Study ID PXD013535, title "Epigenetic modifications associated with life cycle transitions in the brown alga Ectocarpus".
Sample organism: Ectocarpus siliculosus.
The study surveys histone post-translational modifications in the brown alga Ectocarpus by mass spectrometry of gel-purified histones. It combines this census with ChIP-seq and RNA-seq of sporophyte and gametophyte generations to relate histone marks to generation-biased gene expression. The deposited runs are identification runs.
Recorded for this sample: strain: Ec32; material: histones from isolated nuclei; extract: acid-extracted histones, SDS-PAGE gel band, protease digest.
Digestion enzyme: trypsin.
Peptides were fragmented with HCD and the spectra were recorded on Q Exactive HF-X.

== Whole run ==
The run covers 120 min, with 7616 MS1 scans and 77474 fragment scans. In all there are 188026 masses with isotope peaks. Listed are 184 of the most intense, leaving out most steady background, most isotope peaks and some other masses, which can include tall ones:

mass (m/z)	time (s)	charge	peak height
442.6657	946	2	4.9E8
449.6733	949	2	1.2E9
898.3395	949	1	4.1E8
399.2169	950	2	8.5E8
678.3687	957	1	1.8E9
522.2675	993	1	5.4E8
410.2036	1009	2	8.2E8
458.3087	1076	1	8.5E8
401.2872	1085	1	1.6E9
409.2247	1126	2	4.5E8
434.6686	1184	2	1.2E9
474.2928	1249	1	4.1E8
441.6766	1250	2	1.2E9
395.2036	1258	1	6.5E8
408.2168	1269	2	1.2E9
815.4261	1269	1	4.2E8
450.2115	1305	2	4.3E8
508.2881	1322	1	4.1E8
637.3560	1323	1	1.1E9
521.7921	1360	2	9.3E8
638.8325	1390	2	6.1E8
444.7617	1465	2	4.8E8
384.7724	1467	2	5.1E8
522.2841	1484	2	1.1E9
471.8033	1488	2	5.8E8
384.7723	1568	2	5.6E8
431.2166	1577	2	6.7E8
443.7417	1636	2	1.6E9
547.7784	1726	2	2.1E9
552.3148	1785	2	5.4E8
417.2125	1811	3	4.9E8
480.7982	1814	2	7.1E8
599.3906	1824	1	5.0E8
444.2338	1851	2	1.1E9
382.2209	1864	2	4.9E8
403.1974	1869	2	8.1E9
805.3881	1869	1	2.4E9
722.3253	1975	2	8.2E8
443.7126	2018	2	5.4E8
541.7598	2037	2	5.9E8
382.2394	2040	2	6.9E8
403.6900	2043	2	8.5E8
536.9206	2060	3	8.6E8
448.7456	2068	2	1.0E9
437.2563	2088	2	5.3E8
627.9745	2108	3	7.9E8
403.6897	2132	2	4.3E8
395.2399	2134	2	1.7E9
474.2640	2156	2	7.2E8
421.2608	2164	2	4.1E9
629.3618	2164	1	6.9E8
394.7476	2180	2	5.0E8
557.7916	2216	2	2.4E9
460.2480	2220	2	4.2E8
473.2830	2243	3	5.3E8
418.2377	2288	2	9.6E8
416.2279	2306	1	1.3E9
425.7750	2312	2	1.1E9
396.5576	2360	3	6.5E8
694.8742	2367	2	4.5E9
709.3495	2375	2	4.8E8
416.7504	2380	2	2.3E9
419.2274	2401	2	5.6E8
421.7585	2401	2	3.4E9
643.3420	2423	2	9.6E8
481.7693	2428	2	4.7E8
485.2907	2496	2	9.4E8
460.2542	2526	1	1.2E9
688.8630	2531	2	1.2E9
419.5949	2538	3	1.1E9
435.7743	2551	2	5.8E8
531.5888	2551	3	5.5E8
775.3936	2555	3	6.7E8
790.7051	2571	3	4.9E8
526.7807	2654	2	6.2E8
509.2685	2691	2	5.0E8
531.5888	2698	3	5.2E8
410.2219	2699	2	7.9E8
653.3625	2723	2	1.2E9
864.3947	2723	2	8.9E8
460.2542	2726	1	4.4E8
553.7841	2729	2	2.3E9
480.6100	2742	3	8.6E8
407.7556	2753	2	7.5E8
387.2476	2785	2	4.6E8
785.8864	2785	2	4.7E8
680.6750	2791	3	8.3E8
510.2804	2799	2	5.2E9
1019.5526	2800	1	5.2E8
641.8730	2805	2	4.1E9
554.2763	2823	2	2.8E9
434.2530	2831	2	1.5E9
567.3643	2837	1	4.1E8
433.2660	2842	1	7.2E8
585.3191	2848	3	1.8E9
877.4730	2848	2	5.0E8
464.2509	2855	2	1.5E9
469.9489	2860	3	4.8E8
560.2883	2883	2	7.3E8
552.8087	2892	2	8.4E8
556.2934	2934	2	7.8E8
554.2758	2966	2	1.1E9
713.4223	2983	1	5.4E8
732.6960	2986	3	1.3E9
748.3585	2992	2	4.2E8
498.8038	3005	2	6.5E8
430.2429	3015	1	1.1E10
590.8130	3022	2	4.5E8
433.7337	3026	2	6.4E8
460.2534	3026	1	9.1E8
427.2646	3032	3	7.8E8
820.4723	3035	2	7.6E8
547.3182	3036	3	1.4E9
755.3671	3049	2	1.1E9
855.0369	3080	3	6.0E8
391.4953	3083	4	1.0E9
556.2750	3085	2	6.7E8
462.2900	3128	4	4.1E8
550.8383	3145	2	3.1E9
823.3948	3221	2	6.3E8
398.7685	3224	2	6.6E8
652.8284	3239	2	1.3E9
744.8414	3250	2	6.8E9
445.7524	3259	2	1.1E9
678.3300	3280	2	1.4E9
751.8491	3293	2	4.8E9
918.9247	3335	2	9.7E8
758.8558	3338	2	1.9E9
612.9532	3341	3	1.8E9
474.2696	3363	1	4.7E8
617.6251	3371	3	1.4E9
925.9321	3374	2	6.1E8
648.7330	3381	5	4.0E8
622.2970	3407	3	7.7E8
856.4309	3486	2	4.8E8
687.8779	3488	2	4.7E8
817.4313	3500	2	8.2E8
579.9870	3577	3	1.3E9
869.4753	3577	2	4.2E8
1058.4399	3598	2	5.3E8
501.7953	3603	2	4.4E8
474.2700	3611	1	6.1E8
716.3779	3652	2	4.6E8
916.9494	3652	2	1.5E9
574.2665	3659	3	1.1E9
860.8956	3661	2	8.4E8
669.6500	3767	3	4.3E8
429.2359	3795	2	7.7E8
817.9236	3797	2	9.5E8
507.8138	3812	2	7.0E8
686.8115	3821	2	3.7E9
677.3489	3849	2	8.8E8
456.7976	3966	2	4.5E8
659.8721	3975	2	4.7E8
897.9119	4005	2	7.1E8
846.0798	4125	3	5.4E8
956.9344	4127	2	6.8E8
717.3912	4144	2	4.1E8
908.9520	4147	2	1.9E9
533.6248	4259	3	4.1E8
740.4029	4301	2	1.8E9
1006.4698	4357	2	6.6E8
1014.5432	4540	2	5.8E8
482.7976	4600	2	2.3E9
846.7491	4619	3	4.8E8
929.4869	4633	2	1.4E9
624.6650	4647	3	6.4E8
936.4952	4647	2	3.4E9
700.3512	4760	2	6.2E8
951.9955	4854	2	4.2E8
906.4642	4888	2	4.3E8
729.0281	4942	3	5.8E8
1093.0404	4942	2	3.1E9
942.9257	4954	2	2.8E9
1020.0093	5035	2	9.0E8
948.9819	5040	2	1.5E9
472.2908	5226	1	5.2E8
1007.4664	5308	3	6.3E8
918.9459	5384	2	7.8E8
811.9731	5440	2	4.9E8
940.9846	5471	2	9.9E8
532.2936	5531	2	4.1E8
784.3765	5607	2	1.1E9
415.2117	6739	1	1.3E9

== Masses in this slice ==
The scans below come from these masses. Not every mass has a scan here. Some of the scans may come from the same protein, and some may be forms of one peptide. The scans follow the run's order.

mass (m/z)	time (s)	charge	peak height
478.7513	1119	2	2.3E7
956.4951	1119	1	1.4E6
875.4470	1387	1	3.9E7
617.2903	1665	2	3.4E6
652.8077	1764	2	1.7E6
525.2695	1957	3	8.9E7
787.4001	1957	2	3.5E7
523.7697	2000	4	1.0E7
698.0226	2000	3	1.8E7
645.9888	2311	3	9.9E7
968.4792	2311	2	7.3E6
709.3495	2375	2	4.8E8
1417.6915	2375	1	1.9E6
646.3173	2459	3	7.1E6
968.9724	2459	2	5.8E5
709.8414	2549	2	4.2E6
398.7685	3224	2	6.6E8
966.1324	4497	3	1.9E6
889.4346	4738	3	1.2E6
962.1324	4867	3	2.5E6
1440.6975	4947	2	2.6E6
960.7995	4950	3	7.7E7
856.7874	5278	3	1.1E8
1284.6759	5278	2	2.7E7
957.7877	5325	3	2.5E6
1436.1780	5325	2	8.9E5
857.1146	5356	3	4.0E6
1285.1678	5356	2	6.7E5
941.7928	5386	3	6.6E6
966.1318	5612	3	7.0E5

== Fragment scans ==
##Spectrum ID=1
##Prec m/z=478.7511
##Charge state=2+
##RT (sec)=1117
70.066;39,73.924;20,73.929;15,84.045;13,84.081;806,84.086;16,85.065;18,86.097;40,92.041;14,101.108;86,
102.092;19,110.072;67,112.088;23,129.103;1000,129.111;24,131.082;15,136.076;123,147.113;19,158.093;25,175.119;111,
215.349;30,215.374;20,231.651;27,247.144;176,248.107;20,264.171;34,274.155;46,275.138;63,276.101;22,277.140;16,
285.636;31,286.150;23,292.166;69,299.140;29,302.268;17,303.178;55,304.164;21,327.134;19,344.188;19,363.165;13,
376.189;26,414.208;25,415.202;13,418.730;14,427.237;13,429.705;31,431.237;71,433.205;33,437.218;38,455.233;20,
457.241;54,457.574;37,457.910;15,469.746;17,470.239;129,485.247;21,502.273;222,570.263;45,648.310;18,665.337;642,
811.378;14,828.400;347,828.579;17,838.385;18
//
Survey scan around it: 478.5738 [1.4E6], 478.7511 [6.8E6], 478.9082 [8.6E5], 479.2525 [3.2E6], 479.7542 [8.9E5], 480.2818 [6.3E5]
Sequence: KYYAQGAR (prob. 99%)
Explained peaks: 84.045 imm Q-NH3, 84.081 imm K-NH3, 101.108 a1+, 112.088 imm R-NH3, 136.076 imm Y, 158.093 y1-NH3+, 175.119 y1+, 264.171 a2+, 274.155 b2-H2O+, 275.138 b2-NH3+, 286.150 y3-NH3+, 292.166 b2+, 299.140 internal-YY-CO, 303.178 y3+, 327.134 internal-YY, 363.165 internal-YAQ, 414.208 y4-NH3+, 427.237 a3+, 431.237 y4+, 437.218 b3-H2O+, 455.233 b3+, 469.746 p-H2O++, 470.239 p-NH3++, 485.247 y5-NH3+, 502.273 y5+, 648.310 y6-NH3+, 665.337 y6+, 811.378 y7-NH3+, 828.400 y7+

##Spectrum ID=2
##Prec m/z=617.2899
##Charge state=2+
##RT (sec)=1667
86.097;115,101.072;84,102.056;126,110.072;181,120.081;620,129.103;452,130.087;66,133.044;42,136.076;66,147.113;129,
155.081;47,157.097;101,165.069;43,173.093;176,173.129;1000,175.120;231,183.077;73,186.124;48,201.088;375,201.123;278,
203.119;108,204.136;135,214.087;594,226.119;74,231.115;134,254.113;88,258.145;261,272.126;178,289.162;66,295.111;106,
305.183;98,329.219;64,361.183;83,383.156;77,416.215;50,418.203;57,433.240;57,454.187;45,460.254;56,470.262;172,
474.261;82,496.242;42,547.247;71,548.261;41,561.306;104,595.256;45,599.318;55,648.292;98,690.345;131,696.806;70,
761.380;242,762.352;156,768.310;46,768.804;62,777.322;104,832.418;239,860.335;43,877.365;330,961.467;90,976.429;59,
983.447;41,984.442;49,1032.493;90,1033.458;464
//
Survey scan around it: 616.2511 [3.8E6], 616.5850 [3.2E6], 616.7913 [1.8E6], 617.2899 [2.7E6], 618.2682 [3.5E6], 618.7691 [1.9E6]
Sequence: SIGVDNTEENR (prob. 99%)
Explained peaks: 86.097 imm L/I, 102.056 imm E, 173.129 a2+, 175.120 y1+, 201.123 b2+, 258.145 b3+, 272.126 internal-GVD, 289.162 y2+, 418.203 y3+, 547.247 y4+, 648.292 y5+, 762.352 y6+, 860.335 y7-NH3+, 877.365 y7+, 976.429 y8+, 1033.458 y9+

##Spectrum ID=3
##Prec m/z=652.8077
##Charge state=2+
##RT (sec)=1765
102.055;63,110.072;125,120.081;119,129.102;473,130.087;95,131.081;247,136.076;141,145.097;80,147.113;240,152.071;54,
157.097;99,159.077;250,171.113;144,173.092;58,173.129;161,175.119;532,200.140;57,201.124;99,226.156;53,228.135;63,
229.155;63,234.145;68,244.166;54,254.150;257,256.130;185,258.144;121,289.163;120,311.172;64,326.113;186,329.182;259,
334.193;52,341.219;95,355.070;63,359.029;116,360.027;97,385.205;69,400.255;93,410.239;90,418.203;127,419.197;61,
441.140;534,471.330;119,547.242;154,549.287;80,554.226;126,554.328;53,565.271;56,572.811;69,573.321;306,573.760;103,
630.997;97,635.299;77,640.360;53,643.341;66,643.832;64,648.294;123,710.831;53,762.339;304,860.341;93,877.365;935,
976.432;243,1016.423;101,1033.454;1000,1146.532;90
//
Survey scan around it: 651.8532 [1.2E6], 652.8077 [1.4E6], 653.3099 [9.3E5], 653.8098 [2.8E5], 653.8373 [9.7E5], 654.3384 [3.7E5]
Against scan 2, the neutral mass is about 71.04 Da heavier. The peaks in common include scan 2's y2+, y3+, y4+, y5+, y6+, y7+, y8+ and y9+. Moved by the same mass: scan 2's b3+ to 329.182 (b4+ here).
Sequence: ASIGVDNTEENR (prob. 99%)
Explained peaks: 102.055 imm E, 129.102 internal-GV-CO, 131.081 a2+, 157.097 internal-GV, 159.077 b2+, 171.113 internal-IG, 173.129 internal-SI-CO, 175.119 y1+, 201.124 internal-SI, 244.166 a3+, 254.150 b3-H2O+, 258.144 internal-SIG, 289.163 y2+, 311.172 b4-H2O+, 329.182 b4+, 385.205 internal-IGVD, 410.239 b5-H2O+, 418.203 y3+, 547.242 y4+, 648.294 y5+, 762.339 y6+, 860.341 y7-NH3+, 877.365 y7+, 976.432 y8+, 1016.423 y9-NH3+, 1033.454 y9+, 1146.532 y10+

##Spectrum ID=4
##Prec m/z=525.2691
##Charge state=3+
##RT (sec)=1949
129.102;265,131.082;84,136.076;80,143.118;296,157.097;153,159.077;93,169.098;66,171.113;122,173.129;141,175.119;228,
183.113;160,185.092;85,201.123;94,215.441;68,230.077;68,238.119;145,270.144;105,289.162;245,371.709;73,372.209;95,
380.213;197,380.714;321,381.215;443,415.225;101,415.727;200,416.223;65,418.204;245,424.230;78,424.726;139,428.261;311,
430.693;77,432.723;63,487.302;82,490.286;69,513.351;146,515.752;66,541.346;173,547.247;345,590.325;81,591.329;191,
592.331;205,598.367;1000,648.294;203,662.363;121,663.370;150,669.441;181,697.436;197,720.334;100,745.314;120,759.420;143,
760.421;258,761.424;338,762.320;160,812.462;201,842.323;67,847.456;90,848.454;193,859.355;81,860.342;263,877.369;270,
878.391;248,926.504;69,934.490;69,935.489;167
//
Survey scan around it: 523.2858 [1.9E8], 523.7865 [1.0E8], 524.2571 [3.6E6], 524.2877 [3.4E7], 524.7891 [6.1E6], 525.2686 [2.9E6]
Against scan 3, this peptide measures about 269.18 Da heavier. The peaks in common include that scan's y1+, y2+, y3+, y4+, y5+ and y7+. Shifted by that mass: scan 3's b2+ to 428.261 (b4+ here), b4+ to 598.367 (b6+ here).
Sequence: RLASIGVDNTEENR (prob. 99%)
Explained peaks: 175.119 y1+, 289.162 y2+, 418.204 y3+, 428.261 b4+, 513.351 a5+, 541.346 b5+, 547.247 y4+, 598.367 b6+, 648.294 y5+, 669.441 a7+, 697.436 b7+, 745.314 y6-NH3+, 812.462 b8+, 859.355 y7-H2O+, 860.342 y7-NH3+, 877.369 y7+, 926.504 b9+

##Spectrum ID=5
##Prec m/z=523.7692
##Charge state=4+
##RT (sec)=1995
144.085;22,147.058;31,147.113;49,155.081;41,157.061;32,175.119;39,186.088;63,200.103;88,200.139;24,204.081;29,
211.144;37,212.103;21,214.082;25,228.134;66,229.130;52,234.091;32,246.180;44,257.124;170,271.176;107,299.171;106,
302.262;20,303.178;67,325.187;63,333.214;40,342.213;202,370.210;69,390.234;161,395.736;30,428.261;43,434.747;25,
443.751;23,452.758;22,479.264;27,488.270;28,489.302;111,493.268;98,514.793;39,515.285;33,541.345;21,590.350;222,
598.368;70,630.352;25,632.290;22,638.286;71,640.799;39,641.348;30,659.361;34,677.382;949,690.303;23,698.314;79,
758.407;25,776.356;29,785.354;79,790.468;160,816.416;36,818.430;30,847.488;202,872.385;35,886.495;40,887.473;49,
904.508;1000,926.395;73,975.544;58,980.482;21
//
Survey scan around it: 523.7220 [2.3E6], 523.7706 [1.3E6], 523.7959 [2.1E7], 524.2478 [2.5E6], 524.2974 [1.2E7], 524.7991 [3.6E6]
Compared with scan 4, this peptide measures about 518.26 Da heavier. The peaks in common include scan 4's b4+, b5+, b6+ and y1+.
Sequence: RLASIGVDNTEENRQAYR (prob. 90%)
Explained peaks: 175.119 y1+, 271.176 b5++, 428.261 b4+, 541.345 b5+, 598.368 b6+, 632.290 y10-NH3++, 640.799 y10++, 698.314 y11++, 776.356 y13++
Likely co-fragmented peptide: AAGGLSTVGSVK, 2+, precursor 523.80. Ions: 147.113 y1+, 200.103 b3+, 246.180 y2+, 257.124 b4+, 333.214 y3+, 370.210 b5+, 390.234 y4+, 489.302 y5+, 590.350 y6+, 677.382 y7+, 790.468 y8+, 847.488 y9+, 904.508 y10+, 975.544 y11+

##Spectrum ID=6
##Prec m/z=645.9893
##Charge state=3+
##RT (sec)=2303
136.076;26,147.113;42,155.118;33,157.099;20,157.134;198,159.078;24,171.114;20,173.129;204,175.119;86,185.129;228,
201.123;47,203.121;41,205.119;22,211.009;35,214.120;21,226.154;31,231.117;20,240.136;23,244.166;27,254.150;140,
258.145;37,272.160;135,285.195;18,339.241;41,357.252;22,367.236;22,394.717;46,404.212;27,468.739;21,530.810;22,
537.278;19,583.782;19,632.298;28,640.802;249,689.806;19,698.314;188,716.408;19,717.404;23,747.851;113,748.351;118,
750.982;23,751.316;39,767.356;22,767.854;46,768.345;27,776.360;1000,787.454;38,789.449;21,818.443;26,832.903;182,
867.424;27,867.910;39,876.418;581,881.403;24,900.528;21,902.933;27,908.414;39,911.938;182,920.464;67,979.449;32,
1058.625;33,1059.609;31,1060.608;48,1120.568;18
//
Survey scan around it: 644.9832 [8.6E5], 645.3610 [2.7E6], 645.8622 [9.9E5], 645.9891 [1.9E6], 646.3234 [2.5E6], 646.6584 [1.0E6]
Against scan 5, the neutral mass is about 156.10 Da lighter. The peaks in common include scan 5's y1+, y10++, y11++ and y13++. Moved by the same mass: that scan's b4+ to 272.160 (b3+ here).
Sequence: LASIGVDNTEENRQAYR (prob. 99%)
Explained peaks: 136.076 imm Y, 157.099 internal-GV, 157.134 a2+, 159.078 internal-AS, 171.114 internal-IG, 173.129 internal-SI-CO, 175.119 y1+, 185.129 b2+, 201.123 internal-SI, 240.136 internal-SIG-H2O, 244.166 a3+, 254.150 b3-H2O+, 258.145 internal-SIG, 272.160 b3+, 367.236 b4-H2O+, 404.212 y6++, 468.739 y7++, 537.278 y4+, 583.782 y9++, 640.802 y10++, 689.806 y11-NH3++, 698.314 y11++, 747.851 y12++, 748.351 y12++ isotope, 767.356 y13-H2O++, 767.854 y13-NH3++, 776.360 y13++, 832.903 y14++, 867.910 y15-NH3++, 876.418 y15++, 902.933 y16-H2O++, 911.938 y16++

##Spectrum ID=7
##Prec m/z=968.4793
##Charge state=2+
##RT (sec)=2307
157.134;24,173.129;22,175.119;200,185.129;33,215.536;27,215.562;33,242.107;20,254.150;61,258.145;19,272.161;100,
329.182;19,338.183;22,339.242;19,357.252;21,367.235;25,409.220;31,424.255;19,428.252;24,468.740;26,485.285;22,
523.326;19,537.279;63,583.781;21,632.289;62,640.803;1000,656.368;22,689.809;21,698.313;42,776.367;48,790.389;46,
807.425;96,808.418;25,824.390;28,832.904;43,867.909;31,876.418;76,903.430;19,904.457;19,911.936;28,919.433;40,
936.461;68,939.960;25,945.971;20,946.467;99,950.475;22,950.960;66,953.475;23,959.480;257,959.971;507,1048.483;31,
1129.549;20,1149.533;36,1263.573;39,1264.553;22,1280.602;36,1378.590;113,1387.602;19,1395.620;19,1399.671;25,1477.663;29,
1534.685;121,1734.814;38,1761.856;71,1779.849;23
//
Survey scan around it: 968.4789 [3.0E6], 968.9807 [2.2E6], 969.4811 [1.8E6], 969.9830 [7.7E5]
The same neutral mass as scan 6, at another charge and at about the same time. Recurring here: that scan's y4+, y9++, y10++, y11++, y13++, y14++, y15++ and y16++.
Sequence: LASIGVDNTEENRQAYR (prob. 99%)
Explained peaks: 157.134 a2+, 175.119 y1+, 185.129 b2+, 254.150 b3-H2O+, 258.145 internal-SIG, 272.161 b3+, 329.182 internal-ASIG, 338.183 y2+, 367.235 b4-H2O+, 409.220 y3+, 424.255 b5-H2O+, 523.326 b6-H2O+, 537.279 y4+, 583.781 y9++, 632.289 y10-NH3++, 640.803 y10++, 656.368 b7+, 689.809 y11-NH3++, 698.313 y11++, 776.367 y13++, 790.389 y6-NH3+, 807.425 y6+, 824.390 y14-NH3++, 832.904 y14++, 867.909 y15-NH3++, 876.418 y15++, 903.430 y16-NH3++, 911.936 y16++, 919.433 y7-NH3+, 936.461 y7+, 959.480 p-H2O++, 959.971 p-NH3++, 1048.483 y8-NH3+, 1129.549 b11+, 1149.533 y9-NH3+, 1263.573 y10-NH3+, 1280.602 y10+, 1378.590 y11-NH3+, 1395.620 y11+, 1399.671 b13+, 1477.663 y12-NH3+, 1534.685 y13-NH3+, 1734.814 y15-NH3+, 1761.856 b16+

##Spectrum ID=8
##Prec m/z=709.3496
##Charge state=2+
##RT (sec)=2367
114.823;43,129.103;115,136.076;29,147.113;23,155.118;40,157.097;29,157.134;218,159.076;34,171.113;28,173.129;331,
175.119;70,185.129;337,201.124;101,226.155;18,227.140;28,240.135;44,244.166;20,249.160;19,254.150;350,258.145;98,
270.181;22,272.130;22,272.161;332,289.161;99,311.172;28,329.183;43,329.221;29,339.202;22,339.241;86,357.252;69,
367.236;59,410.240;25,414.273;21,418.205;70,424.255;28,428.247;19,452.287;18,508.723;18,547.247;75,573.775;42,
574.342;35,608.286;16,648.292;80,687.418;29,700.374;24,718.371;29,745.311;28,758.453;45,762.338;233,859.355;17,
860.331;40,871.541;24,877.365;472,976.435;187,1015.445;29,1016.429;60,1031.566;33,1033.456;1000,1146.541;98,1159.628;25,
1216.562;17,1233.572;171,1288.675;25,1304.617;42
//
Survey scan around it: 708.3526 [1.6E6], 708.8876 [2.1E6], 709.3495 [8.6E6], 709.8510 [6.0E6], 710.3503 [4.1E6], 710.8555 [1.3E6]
Against scan 3, this peptide measures about 113.08 Da heavier. The peaks in common include that scan's y3+, y4+, y5+, y6+, y7+, y8+, y9+ and y10+. Moved by the same mass: that scan's b2+ to 272.161 (b3+ here).
Sequence: LASIGVDNTEENR (prob. 99%)
Explained peaks: 129.103 internal-GV-CO, 157.097 internal-GV, 157.134 a2+, 159.076 internal-AS, 171.113 internal-IG, 173.129 internal-SI-CO, 175.119 y1+, 185.129 b2+, 201.124 internal-SI, 240.135 internal-SIG-H2O, 244.166 a3+, 254.150 b3-H2O+, 258.145 internal-SIG, 270.181 internal-IGV, 272.161 b3+, 289.161 y2+, 329.183 internal-ASIG, 367.236 b4-H2O+, 418.205 y3+, 424.255 b5-H2O+, 508.723 y9-NH3++, 547.247 y4+, 573.775 y10++, 608.286 y11-H2O++, 648.292 y5+, 745.311 y6-NH3+, 762.338 y6+, 859.355 y7-H2O+, 877.365 y7+, 976.435 y8+, 1015.445 y9-H2O+, 1016.429 y9-NH3+, 1033.456 y9+, 1146.541 y10+, 1233.572 y11+, 1304.617 y12+

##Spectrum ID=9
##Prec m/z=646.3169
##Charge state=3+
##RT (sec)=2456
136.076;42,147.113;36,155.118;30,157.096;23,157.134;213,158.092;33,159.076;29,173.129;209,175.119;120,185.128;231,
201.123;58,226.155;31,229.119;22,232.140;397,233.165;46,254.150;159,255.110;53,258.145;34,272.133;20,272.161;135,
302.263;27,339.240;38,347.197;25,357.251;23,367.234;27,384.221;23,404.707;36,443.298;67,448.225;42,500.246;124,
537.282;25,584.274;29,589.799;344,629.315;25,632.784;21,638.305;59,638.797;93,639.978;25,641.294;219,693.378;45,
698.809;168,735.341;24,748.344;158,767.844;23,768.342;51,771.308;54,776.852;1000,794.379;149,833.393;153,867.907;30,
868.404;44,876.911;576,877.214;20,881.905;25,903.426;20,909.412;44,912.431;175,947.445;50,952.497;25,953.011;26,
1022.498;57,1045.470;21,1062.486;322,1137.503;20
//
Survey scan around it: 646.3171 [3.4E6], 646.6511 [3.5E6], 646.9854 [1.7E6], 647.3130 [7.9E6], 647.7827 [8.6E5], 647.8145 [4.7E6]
Relative to scan 6, this peptide measures about 0.98 Da heavier. Shared peaks include scan 6's b2+, b3+, y1+ and y4+. Moved by the same mass, divided by the ion's charge: that scan's y6++ to 404.707, y9++ to 584.274, y10++ to 641.294, y11++ to 698.809, y12++ to 748.344.
Sequence: LASIGVDNTEEN(+0.98)RQAYR (prob. 98%)
Explained peaks: 136.076 imm Y, 157.096 internal-GV, 157.134 a2+, 158.092 y1-NH3+, 159.076 internal-AS, 173.129 internal-SI-CO, 175.119 y1+, 185.128 b2+, 201.123 internal-SI, 254.150 b3-H2O+, 258.145 internal-SIG, 272.133 internal-N(+0.98)R, 272.161 b3+, 347.197 y5++, 367.234 b4-H2O+, 404.707 y6++, 537.282 y4+, 584.274 y9++, 632.784 y10-NH3++, 641.294 y10++, 693.378 y5+, 698.809 y11++, 748.344 y12++, 767.844 y13-H2O++, 768.342 y13-NH3++, 776.852 y13++, 833.393 y14++, 867.907 y15-H2O++, 868.404 y15-NH3++, 876.911 y15++, 903.426 y16-H2O++, 912.431 y16++

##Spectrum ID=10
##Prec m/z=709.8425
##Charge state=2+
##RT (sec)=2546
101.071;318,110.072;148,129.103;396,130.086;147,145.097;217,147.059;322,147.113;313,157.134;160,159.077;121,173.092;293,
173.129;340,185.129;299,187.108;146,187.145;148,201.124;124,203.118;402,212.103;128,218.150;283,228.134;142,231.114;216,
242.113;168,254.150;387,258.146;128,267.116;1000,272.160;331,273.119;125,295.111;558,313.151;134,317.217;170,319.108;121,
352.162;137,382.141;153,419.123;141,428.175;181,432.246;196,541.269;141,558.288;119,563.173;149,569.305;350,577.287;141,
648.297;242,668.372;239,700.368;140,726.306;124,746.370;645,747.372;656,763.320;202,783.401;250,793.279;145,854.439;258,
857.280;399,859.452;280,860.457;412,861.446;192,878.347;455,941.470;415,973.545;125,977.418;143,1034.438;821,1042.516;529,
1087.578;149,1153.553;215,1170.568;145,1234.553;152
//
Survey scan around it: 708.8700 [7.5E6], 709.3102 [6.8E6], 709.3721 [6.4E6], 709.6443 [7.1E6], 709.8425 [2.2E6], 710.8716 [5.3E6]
Against scan 8, the neutral mass is about 0.99 Da heavier. Recurring here: scan 8's b2+, b3+ and y5+. Moved by the same mass: scan 8's y6+ to 763.320, y7+ to 878.347, y8+ to 977.418, y9+ to 1034.438, y11+ to 1234.553.
Sequence: LASIGVDN(+0.98)TEENR (prob. 90%) or LASIGVDNTEEN(+0.98)R (prob. 5%)
The site of the modification is ambiguous.
Explained peaks for the first candidate: 157.134 a2+, 185.129 b2+, 254.150 b3-H2O+, 258.146 internal-SIG, 272.160 b3+, 648.297 y5+, 763.320 y6+, 878.347 y7+, 977.418 y8+, 1034.438 y9+, 1234.553 y11+

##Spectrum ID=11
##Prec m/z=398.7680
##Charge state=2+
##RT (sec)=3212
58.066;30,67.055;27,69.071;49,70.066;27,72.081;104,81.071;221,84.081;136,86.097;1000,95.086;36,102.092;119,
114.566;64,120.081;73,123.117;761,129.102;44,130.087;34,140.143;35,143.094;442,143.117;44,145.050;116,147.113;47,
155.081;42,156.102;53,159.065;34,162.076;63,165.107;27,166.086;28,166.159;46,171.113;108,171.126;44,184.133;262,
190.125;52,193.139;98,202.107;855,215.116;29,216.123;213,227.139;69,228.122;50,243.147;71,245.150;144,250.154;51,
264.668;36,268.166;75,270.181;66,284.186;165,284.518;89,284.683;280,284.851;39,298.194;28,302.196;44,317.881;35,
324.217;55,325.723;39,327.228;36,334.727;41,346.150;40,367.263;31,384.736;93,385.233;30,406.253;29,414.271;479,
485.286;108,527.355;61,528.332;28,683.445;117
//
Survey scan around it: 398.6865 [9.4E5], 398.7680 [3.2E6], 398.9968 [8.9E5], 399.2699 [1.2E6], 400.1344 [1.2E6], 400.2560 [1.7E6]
Sequence: IGVIPGIK (prob. 70%) or IGVIPGLK (prob. 30%)
These differ only by I and L, which have the same mass.
Explained peaks for the first candidate: 70.066 imm P, 72.081 imm V, 84.081 imm K-NH3, 86.097 imm L/I, 129.102 y1-H2O+, 130.087 y1-NH3+, 143.117 a2+, 147.113 y1+, 171.113 b2+, 268.166 internal-IPG, 270.181 b3+, 414.271 y4+, 527.355 y5+, 683.445 y7+

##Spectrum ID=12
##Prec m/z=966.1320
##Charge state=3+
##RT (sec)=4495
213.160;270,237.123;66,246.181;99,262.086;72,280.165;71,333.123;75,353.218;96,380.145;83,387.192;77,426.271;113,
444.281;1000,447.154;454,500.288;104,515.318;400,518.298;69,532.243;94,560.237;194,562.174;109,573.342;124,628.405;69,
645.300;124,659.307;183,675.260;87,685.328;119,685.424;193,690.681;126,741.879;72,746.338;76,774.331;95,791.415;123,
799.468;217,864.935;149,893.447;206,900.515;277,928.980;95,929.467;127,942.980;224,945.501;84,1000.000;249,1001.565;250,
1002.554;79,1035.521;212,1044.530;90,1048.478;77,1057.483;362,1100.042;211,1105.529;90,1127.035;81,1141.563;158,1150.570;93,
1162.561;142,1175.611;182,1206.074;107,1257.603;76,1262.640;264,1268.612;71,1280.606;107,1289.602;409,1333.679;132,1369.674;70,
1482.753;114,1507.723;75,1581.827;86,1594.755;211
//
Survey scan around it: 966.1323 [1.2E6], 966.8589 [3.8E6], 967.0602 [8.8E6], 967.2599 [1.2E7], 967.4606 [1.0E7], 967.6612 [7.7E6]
Sequence: VDTGLSPLP(+15.99)GGHEVETWC(+57.02)SGLDGLVER (prob. 30%) or VDTGLSPLPGGHEVETW(+15.99)C(+57.02)SGLDGLVER (prob. 5%) or something else (prob. 65%)
The site of the modification is ambiguous.
Explained peaks for the first candidate: 573.342 y5+, 945.501 y9+, 1048.478 b20++, 1057.483 y19++, 1105.529 y10+, 1162.561 y21++, 1206.074 y22++

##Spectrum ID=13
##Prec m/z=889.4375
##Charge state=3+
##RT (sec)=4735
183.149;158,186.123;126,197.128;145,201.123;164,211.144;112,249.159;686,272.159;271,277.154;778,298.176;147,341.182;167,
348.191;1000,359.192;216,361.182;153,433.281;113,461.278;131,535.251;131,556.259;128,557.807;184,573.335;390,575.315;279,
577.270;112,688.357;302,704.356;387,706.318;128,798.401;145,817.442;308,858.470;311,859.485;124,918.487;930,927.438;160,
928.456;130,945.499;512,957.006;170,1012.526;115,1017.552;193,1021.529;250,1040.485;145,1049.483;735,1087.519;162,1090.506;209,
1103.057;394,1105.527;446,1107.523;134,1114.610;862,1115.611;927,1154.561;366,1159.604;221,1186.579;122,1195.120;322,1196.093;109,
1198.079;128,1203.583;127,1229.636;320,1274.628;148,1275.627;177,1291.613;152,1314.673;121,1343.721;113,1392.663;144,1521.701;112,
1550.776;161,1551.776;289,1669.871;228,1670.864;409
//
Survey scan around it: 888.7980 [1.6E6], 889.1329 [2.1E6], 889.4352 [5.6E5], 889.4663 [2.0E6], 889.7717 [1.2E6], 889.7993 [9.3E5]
Sequence: TGLSPLPGGHEVETWC(+57.02)SGLDGLVER (prob. 90%)
Explained peaks: 272.159 b3+, 298.176 internal-LSP, 341.182 b4-H2O+, 359.192 b4+, 573.335 y5+, 577.270 internal-PGGHEV, 688.357 y6+, 858.470 y8+, 928.456 y9-NH3+, 945.499 y9+, 1040.485 y19-H2O++, 1049.483 y19++, 1087.519 y10-H2O+, 1105.527 y10+, 1154.561 y21++, 1198.079 y22++, 1274.628 b13+, 1275.627 b13+ isotope, 1291.613 y11+, 1392.663 y12+, 1521.701 y13+

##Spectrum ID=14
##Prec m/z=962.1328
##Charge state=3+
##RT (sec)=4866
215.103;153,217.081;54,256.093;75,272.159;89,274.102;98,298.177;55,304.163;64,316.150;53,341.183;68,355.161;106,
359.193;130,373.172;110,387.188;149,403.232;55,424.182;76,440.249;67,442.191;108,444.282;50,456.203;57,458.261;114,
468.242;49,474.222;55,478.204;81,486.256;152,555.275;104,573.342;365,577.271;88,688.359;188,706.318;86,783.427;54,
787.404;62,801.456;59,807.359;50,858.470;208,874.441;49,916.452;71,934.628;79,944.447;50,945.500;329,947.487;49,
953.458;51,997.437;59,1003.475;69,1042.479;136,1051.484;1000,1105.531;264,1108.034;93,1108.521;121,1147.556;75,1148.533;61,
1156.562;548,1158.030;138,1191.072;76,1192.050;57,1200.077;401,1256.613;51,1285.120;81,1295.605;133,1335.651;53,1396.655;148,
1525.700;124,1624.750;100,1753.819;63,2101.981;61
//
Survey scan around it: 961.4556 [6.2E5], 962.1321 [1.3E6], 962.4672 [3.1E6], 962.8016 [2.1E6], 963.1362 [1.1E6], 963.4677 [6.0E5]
Relative to scan 13, this peptide measures about 218.09 Da heavier. Shared peaks include scan 13's y5+, y6+, y8+, y9+ and y10+.
Sequence: VDTGLSPLPGGHEVETW(+3.99)C(+57.02)SGLDGLVER (prob. 90%)
Explained peaks: 215.103 b2+, 217.081 internal-DT, 256.093 internal-DTG-H2O, 272.159 internal-TGL, 274.102 internal-DTG, 298.177 internal-LSP, 304.163 y2+, 316.150 b3+, 355.161 b4-H2O+, 359.193 internal-TGLS, 373.172 b4+, 387.188 internal-DTGL, 403.232 y3+, 458.261 a5+, 468.242 b5-H2O+, 478.204 internal-PGGHE, 486.256 b5+, 555.275 b6-H2O+, 573.342 y5+, 577.271 internal-PGGHEV, 688.359 y6+, 783.427 b8+, 801.456 y7+, 858.470 y8+, 945.500 y9+, 1042.479 b20++, 1051.484 y19++, 1105.531 y10+, 1108.034 y20++, 1147.556 y21-H2O++, 1156.562 y21++, 1191.072 y22-H2O++, 1200.077 y22++, 1256.613 y23++, 1285.120 y24++, 1295.605 y11+, 1335.651 y25++, 1396.655 y12+, 1525.700 y13+, 1624.750 y14+, 1753.819 y15+, 2101.981 y19+

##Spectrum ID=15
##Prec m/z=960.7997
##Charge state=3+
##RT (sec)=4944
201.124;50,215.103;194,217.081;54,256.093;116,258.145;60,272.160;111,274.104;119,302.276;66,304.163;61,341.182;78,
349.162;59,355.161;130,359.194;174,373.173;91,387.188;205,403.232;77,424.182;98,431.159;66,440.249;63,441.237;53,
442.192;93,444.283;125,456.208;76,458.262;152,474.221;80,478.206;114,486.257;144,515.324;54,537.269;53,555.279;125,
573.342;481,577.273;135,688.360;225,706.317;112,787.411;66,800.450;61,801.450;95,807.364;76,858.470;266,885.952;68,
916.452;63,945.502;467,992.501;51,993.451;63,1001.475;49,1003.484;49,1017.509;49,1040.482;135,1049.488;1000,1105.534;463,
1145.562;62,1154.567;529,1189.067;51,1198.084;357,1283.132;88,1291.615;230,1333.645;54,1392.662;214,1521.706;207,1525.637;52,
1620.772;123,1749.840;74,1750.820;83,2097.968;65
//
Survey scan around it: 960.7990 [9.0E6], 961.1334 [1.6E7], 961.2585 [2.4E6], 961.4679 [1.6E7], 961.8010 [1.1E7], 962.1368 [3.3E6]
Compared with scan 14, this peptide measures about 4.00 Da lighter. The peaks in common include that scan's y2+, y3+, y5+, y6+, y7+, y8+, y9+ and y10+. Shifted by that mass, divided by the ion's charge: scan 14's b20++ to 1040.482, y11+ to 1291.615, y12+ to 1392.662, y13+ to 1521.706, y14+ to 1620.772.
Sequence: VDTGLSPLPGGHEVETWC(+57.02)SGLDGLVER (prob. 99%)
Explained peaks: 201.124 internal-LS, 215.103 b2+, 217.081 internal-DT, 256.093 internal-DTG-H2O, 258.145 internal-GLS, 272.160 internal-TGL, 274.104 internal-DTG, 304.163 y2+, 349.162 internal-PGGH, 355.161 b4-H2O+, 359.194 internal-TGLS, 373.173 b4+, 387.188 internal-DTGL, 403.232 y3+, 458.262 a5+, 478.206 internal-PGGHE, 486.257 b5+, 555.279 b6-H2O+, 573.342 y5+, 577.273 internal-PGGHEV, 688.360 y6+, 801.450 y7+, 858.470 y8+, 945.502 y9+, 1040.482 b20++, 1049.488 y19++, 1105.534 y10+, 1145.562 y21-H2O++, 1154.567 y21++, 1189.067 y22-H2O++, 1198.084 y22++, 1283.132 y24++, 1291.615 y11+, 1333.645 y25++, 1392.662 y12+, 1521.706 y13+, 1620.772 y14+, 2097.968 y19+

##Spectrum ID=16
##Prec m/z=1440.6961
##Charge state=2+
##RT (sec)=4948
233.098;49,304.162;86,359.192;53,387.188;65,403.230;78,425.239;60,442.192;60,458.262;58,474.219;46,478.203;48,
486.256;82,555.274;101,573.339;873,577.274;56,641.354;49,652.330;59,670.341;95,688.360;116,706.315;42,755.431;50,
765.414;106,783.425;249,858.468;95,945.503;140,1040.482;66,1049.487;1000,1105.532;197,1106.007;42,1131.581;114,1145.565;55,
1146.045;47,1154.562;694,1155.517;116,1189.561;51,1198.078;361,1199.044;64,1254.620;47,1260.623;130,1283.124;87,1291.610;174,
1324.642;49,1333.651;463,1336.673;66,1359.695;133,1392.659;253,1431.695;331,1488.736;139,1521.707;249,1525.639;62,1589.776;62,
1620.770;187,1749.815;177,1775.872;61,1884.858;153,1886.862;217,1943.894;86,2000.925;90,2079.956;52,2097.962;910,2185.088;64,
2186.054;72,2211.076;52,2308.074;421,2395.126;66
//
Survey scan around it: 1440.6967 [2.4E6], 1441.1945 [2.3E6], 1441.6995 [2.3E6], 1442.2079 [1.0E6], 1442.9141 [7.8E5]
The same neutral mass as scan 15, at another charge and at about the same time. Recurring here: that scan's y13+, y14+, y19+, y19++, y21++, y22++, y24++ and y25++.
Sequence: VDTGLSPLPGGHEVETWC(+57.02)SGLDGLVER (prob. 99%)
Explained peaks: 304.162 y2+, 359.192 internal-TGLS, 387.188 internal-DTGL, 403.230 y3+, 458.262 a5+, 478.203 internal-PGGHE, 486.256 b5+, 555.274 b6-H2O+, 573.339 y5+, 577.274 internal-PGGHEV, 652.330 b7-H2O+, 670.341 b7+, 688.360 y6+, 755.431 a8+, 765.414 b8-H2O+, 783.425 b8+, 858.468 y8+, 945.503 y9+, 1040.482 b20++, 1049.487 y19++, 1105.532 y10+, 1131.581 b12+, 1146.045 y21-NH3++, 1154.562 y21++, 1189.561 y22-NH3++, 1198.078 y22++, 1254.620 y23++, 1260.623 b13+, 1283.124 y24++, 1291.610 y11+, 1324.642 y25-H2O++, 1333.651 y25++, 1359.695 b14+, 1392.659 y12+, 1431.695 p-H2O++, 1488.736 b15+, 1521.707 y13+, 1589.776 b16+, 1620.770 y14+, 1749.815 y15+, 1775.872 b17+, 1886.862 y16+, 1943.894 y17+, 2000.925 y18+, 2079.956 b20+, 2097.962 y19+, 2211.076 y20+, 2308.074 b22+, 2395.126 y22+

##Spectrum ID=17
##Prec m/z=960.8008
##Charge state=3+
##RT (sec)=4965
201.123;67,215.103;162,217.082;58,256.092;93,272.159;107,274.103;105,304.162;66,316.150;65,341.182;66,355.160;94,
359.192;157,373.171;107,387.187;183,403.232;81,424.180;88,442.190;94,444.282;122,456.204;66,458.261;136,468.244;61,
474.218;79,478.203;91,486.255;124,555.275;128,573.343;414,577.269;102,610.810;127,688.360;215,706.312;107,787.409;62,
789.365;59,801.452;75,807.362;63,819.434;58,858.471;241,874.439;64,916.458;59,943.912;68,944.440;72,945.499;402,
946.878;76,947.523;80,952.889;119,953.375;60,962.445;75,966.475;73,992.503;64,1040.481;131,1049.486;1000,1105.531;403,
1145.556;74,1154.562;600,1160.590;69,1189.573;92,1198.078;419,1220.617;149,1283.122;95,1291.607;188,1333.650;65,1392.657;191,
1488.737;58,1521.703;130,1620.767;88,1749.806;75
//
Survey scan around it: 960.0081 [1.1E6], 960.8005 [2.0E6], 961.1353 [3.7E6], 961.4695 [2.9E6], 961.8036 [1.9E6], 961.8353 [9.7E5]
The same neutral mass as scan 16, in a different charge state and at about the same time. Shared peaks include scan 16's y13+, y14+, y15+, y19++, y21++, y22++, y24++ and y25++.
Sequence: VDTGLSPLPGGHEVETWC(+57.02)SGLDGLVER (prob. 99%)
Explained peaks: 201.123 internal-LS, 215.103 b2+, 217.082 internal-DT, 256.092 internal-DTG-H2O, 272.159 internal-TGL, 274.103 internal-DTG, 304.162 y2+, 316.150 b3+, 355.160 b4-H2O+, 359.192 internal-TGLS, 373.171 b4+, 387.187 internal-DTGL, 403.232 y3+, 458.261 a5+, 468.244 b5-H2O+, 478.203 internal-PGGHE, 486.255 b5+, 555.275 b6-H2O+, 573.343 y5+, 577.269 internal-PGGHEV, 688.360 y6+, 801.452 y7+, 858.471 y8+, 945.499 y9+, 1040.481 b20++, 1049.486 y19++, 1105.531 y10+, 1145.556 y21-H2O++, 1154.562 y21++, 1189.573 y22-NH3++, 1198.078 y22++, 1283.122 y24++, 1291.607 y11+, 1333.650 y25++, 1392.657 y12+, 1488.737 b15+, 1521.703 y13+, 1620.767 y14+, 1749.806 y15+

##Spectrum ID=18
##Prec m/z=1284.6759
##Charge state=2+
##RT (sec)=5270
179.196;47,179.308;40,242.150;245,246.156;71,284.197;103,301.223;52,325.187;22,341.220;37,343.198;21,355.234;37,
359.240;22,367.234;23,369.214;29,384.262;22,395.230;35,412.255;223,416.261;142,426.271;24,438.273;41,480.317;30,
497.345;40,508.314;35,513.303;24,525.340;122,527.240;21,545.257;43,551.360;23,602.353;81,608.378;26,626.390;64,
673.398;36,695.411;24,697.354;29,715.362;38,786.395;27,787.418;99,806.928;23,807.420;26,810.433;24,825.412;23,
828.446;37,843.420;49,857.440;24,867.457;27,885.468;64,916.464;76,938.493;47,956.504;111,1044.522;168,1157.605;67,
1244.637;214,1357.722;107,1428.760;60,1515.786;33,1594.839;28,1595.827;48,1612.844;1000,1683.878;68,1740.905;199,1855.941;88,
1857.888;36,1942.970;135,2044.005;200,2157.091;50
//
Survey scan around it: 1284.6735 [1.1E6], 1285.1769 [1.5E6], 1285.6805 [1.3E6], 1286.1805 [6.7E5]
Sequence: AVLQITSDGAPSALSIQENAWGLAR (prob. 99%)
Explained peaks: 242.150 internal-LQ, 246.156 y2+, 284.197 b3+, 325.187 internal-QIT-H2O, 341.220 internal-VLQ, 343.198 internal-QIT, 355.234 internal-LQI, 359.240 y3+, 369.214 internal-PSAL, 384.262 a4+, 395.230 b4-NH3+, 412.255 b4+, 416.261 y4+, 497.345 a5+, 508.314 b5-NH3+, 525.340 b5+, 608.378 b6-H2O+, 626.390 b6+, 695.411 b7-H2O+, 787.418 y7+, 806.928 y15++, 810.433 b8-H2O+, 828.446 b8+, 867.457 b9-H2O+, 885.468 b9+, 916.464 y8+, 938.493 b10-H2O+, 956.504 b10+, 1044.522 y9+, 1157.605 y10+, 1244.637 y11+, 1357.722 y12+, 1428.760 y13+, 1515.786 y14+, 1594.839 y15-H2O+, 1595.827 y15-NH3+, 1612.844 y15+, 1683.878 y16+, 1740.905 y17+, 1855.941 y18+, 1942.970 y19+, 2044.005 y20+, 2157.091 y21+

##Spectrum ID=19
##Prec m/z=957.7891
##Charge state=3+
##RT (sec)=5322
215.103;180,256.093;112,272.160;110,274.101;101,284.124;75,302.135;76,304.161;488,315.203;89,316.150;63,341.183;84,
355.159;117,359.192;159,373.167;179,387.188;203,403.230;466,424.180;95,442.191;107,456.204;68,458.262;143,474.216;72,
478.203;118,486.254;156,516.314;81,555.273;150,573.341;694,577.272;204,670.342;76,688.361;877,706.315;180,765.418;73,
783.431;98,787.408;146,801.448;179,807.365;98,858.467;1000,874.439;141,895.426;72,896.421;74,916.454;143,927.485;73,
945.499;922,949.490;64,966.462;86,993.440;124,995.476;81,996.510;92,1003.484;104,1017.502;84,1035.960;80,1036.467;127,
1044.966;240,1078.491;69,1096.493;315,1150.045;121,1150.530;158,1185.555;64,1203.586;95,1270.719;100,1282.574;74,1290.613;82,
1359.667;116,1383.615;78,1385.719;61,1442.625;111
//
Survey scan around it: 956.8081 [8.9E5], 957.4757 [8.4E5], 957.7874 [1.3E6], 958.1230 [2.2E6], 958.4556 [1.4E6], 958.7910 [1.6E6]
Against scan 15, this peptide measures about 9.03 Da lighter. Shared peaks include that scan's b5+, y2+, y3+, y5+, y6+, y7+, y8+ and y9+. Moved by the same mass, divided by the ion's charge: that scan's b20++ to 1035.960, y10+ to 1096.493, y11+ to 1282.574, y12+ to 1383.615, y19++ to 1044.966.
Sequence: VDTGLSPLPGGHEVETWC(+47.98)SGLDGLVER (prob. 90%)
Explained peaks: 215.103 b2+, 256.093 internal-DTG-H2O, 272.160 internal-TGL, 274.101 internal-DTG, 304.161 y2+, 316.150 b3+, 355.159 b4-H2O+, 359.192 internal-TGLS, 387.188 internal-DTGL, 403.230 y3+, 458.262 a5+, 478.203 internal-PGGHE, 486.254 b5+, 516.314 y4+, 555.273 b6-H2O+, 573.341 y5+, 577.272 internal-PGGHEV, 670.342 b7+, 688.361 y6+, 765.418 b8-H2O+, 783.431 b8+, 801.448 y7+, 858.467 y8+, 927.485 y9-H2O+, 945.499 y9+, 1035.960 b20++, 1036.467 b20++ isotope, 1044.966 y19++, 1078.491 y10-H2O+, 1096.493 y10+, 1150.045 y21++, 1282.574 y11+, 1383.615 y12+

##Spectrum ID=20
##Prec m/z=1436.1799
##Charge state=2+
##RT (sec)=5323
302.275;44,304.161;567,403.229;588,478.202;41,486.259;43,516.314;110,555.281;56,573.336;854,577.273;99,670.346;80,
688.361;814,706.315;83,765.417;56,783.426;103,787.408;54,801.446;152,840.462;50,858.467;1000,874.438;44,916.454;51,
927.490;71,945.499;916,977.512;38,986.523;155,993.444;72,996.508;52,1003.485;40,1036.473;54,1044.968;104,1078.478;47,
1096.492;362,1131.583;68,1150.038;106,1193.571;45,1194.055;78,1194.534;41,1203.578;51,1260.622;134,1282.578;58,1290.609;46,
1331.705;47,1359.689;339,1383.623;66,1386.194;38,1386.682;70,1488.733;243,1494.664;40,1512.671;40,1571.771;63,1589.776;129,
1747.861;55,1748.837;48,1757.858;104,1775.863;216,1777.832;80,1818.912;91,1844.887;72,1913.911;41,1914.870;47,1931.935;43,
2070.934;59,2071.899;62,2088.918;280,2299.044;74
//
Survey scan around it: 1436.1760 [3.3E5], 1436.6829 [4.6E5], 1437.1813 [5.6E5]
The same neutral mass as scan 19, at another charge and at about the same time. Shared peaks include that scan's y7+, y8+, y9+, y10+, y11+, y12+, y19++ and y21++.
Sequence: VDTGLSPLPGGHEVETWC(+47.98)SGLDGLVER (prob. 90%)
Explained peaks: 304.161 y2+, 403.229 y3+, 478.202 internal-PGGHE, 486.259 b5+, 516.314 y4+, 555.281 b6-H2O+, 573.336 y5+, 577.273 internal-PGGHEV, 670.346 b7+, 688.361 y6+, 765.417 b8-H2O+, 783.426 b8+, 801.446 y7+, 840.462 y8-H2O+, 858.467 y8+, 927.490 y9-H2O+, 945.499 y9+, 1044.968 y19++, 1078.478 y10-H2O+, 1096.492 y10+, 1131.583 b12+, 1150.038 y21++, 1260.622 b13+, 1282.578 y11+, 1331.705 a14+, 1359.689 b14+, 1383.623 y12+, 1488.733 b15+, 1494.664 y13-H2O+, 1512.671 y13+, 1571.771 b16-H2O+, 1589.776 b16+, 1747.861 a17+, 1757.858 b17-H2O+, 1775.863 b17+, 2070.934 b20+, 2071.899 y19-NH3+, 2088.918 y19+, 2299.044 b22+

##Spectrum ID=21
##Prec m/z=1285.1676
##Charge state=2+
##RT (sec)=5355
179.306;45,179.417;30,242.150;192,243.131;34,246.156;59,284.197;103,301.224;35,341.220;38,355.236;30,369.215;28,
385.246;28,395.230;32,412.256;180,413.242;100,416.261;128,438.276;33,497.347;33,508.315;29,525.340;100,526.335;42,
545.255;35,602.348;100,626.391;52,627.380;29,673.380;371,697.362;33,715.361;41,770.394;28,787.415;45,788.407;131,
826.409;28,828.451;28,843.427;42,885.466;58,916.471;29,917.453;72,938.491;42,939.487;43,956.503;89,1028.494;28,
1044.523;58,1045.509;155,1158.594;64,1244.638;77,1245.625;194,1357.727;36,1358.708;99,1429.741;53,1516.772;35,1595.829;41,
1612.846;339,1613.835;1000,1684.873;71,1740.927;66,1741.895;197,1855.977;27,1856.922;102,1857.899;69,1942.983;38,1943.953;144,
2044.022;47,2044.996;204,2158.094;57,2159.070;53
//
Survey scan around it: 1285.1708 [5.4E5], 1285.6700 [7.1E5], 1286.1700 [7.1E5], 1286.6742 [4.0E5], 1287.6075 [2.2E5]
Compared with scan 18, this peptide measures about 0.98 Da heavier. Shared peaks include scan 18's b4+, b5+, b6+, b8+, b9+, b10+, y2+ and y4+. Moved by the same mass: scan 18's y7+ to 788.407, y8+ to 917.453, y9+ to 1045.509, y10+ to 1158.594, y11+ to 1245.625.
Sequence: AVLQITSDGAPSALSIQEN(+0.98)AWGLAR (prob. 98%)
Explained peaks: 242.150 internal-LQ, 246.156 y2+, 284.197 b3+, 341.220 internal-VLQ, 355.236 internal-LQI, 369.215 internal-PSAL, 385.246 internal-ALSI, 395.230 b4-NH3+, 412.256 b4+, 416.261 y4+, 497.347 a5+, 508.315 b5-NH3+, 525.340 b5+, 602.348 y5+, 626.391 b6+, 673.380 y6+, 788.407 y7+, 828.451 b8+, 885.466 b9+, 917.453 y8+, 938.491 b10-H2O+, 939.487 b10-NH3+, 956.503 b10+, 1028.494 y9-NH3+, 1045.509 y9+, 1158.594 y10+, 1245.625 y11+, 1358.708 y12+, 1429.741 y13+, 1516.772 y14+, 1595.829 y15-H2O+, 1613.835 y15+, 1684.873 y16+, 1741.895 y17+, 1856.922 y18+, 1943.953 y19+, 2044.996 y20+, 2158.094 y21+

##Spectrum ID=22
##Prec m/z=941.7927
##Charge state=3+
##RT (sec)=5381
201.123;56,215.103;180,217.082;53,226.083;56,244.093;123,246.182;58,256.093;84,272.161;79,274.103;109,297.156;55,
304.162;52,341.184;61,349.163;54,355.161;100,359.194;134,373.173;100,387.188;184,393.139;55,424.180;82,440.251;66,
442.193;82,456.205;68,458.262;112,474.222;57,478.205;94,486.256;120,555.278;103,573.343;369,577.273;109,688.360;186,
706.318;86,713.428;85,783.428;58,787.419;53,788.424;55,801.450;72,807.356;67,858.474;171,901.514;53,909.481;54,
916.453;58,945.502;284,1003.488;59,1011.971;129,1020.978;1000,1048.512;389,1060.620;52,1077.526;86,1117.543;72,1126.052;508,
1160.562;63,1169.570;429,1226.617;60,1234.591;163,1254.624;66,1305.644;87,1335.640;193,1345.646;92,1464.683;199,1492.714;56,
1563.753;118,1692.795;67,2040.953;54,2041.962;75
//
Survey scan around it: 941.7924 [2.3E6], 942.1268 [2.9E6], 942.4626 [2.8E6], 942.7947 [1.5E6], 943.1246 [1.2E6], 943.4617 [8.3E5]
Against scan 15, the neutral mass is about 57.02 Da lighter. Recurring here: that scan's b4+, b5+, y2+, y5+, y6+, y7+, y8+ and y9+. Moved by the same mass, divided by the ion's charge: that scan's b20++ to 1011.971, y10+ to 1048.512, y11+ to 1234.591, y12+ to 1335.640, y13+ to 1464.683.
Sequence: VDTGLSPLPGGHEVETWCSGLDGLVER (prob. 99%)
Explained peaks: 201.123 internal-LS, 215.103 b2+, 217.082 internal-DT, 256.093 internal-DTG-H2O, 272.161 internal-TGL, 274.103 internal-DTG, 304.162 y2+, 349.163 internal-PGGH, 355.161 b4-H2O+, 359.194 internal-TGLS, 373.173 b4+, 387.188 internal-DTGL, 458.262 a5+, 478.205 internal-PGGHE, 486.256 b5+, 555.278 b6-H2O+, 573.343 y5+, 577.273 internal-PGGHEV, 688.360 y6+, 783.428 b8+, 801.450 y7+, 858.474 y8+, 945.502 y9+, 1011.971 b20++, 1020.978 y19++, 1048.512 y10+, 1077.526 y20++, 1117.543 y21-NH3++, 1126.052 y21++, 1160.562 y22-H2O++, 1169.570 y22++, 1234.591 y11+, 1254.624 y24++, 1335.640 y12+, 1464.683 y13+, 1563.753 y14+, 1692.795 y15+, 2040.953 y19+, 2041.962 y19+ isotope

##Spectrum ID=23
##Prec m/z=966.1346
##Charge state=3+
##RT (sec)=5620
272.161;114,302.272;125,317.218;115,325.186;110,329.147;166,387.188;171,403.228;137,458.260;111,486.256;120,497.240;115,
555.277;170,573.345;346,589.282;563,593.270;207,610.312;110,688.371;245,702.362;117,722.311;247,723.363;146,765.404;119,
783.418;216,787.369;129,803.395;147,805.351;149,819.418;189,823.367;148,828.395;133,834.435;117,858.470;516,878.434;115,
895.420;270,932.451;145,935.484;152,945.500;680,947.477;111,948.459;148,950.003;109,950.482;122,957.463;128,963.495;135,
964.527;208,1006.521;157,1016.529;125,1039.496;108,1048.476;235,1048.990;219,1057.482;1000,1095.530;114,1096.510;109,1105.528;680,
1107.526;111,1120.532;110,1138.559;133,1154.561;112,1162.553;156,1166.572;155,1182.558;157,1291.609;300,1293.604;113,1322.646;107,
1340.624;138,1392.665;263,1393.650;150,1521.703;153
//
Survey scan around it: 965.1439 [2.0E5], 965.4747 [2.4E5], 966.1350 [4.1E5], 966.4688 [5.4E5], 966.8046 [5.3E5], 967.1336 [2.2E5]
Relative to scan 17, this peptide measures about 16.00 Da heavier. Recurring here: scan 17's y5+, y6+, y8+, y9+, y10+, y11+, y12+ and y13+. Moved by the same mass, divided by the ion's charge: that scan's b20++ to 1048.476, y19++ to 1057.482, y21++ to 1162.553.
Sequence: VDTGLSPLP(+15.99)GGHEVETWC(+57.02)SGLDGLVER (prob. 65%) or VDTGLSPLPGGH(+15.99)EVETWC(+57.02)SGLDGLVER (prob. 10%) or something else (prob. 25%)
The site of the modification is ambiguous.
Explained peaks for the first candidate: 272.161 internal-TGL, 387.188 internal-DTGL, 403.228 y3+, 458.260 a5+, 486.256 b5+, 555.277 b6-H2O+, 573.345 y5+, 593.270 internal-P(+15.99)GGHEV, 688.371 y6+, 765.404 b8-H2O+, 783.418 b8+, 803.395 b16++, 858.470 y8+, 935.484 b10-H2O+, 945.500 y9+, 1048.476 b20++, 1048.990 y19-NH3++, 1057.482 y19++, 1105.528 y10+, 1162.553 y21++, 1291.609 y11+, 1392.665 y12+, 1521.703 y13+

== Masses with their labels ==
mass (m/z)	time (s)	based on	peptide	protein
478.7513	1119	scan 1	KYYAQGAR	FBA1
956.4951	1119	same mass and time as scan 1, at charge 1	KYYAQGAR	FBA1
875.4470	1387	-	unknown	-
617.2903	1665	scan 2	SIGVDNTEENR	FBA1
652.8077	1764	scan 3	ASIGVDNTEENR	FBA1
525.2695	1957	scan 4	RLASIGVDNTEENR	FBA1
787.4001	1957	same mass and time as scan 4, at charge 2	RLASIGVDNTEENR	FBA1
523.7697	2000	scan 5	RLASIGVDNTEENRQAYR	FBA1
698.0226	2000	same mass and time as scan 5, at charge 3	RLASIGVDNTEENRQAYR	FBA1
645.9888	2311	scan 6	LASIGVDNTEENRQAYR	FBA1
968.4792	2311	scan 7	LASIGVDNTEENRQAYR	FBA1
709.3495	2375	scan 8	LASIGVDNTEENR	FBA1
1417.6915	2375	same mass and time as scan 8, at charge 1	LASIGVDNTEENR	FBA1
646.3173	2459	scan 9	LASIGVDNTEEN(+0.98)RQAYR	FBA1
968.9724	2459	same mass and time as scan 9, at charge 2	LASIGVDNTEEN(+0.98)RQAYR	FBA1
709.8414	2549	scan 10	LASIGVDN(+0.98)TEENR (site uncertain)	FBA1
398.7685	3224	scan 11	IGVIPGIK (I or L uncertain)	FBA1
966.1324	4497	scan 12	VDTGLSPLP(+15.99)GGHEVETWC(+57.02)SGLDGLVER (only a guess)	FBA1, if the peptide is right
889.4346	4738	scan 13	TGLSPLPGGHEVETWC(+57.02)SGLDGLVER	FBA1
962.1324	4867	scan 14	VDTGLSPLPGGHEVETW(+3.99)C(+57.02)SGLDGLVER	FBA1
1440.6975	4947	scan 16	VDTGLSPLPGGHEVETWC(+57.02)SGLDGLVER	FBA1
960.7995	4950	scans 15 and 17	VDTGLSPLPGGHEVETWC(+57.02)SGLDGLVER	FBA1
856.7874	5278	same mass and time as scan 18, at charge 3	AVLQITSDGAPSALSIQENAWGLAR	FBA1
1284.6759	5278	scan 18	AVLQITSDGAPSALSIQENAWGLAR	FBA1
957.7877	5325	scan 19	VDTGLSPLPGGHEVETWC(+47.98)SGLDGLVER	FBA1
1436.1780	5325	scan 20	VDTGLSPLPGGHEVETWC(+47.98)SGLDGLVER	FBA1
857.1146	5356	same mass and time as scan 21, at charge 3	AVLQITSDGAPSALSIQEN(+0.98)AWGLAR	FBA1
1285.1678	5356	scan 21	AVLQITSDGAPSALSIQEN(+0.98)AWGLAR	FBA1
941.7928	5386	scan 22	VDTGLSPLPGGHEVETWCSGLDGLVER	FBA1
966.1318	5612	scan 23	VDTGLSPLP(+15.99)GGHEVETWC(+57.02)SGLDGLVER (uncertain)	FBA1, if the peptide is right

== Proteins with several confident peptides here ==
- Scans 1, 2, 3, 4, 5, 6, 7, 8, 9, 10, 11, 13, 14, 15, 16, 17, 18, 19, 20, 21 and 22: 11 peptides of Fructose-bisphosphate aldolase (FBA1, D7FNZ9). These scans cover residues 77-94, 134-168, 171-178 and 184-208 of its 397 residues. Scans 12 and 23 may belong here too.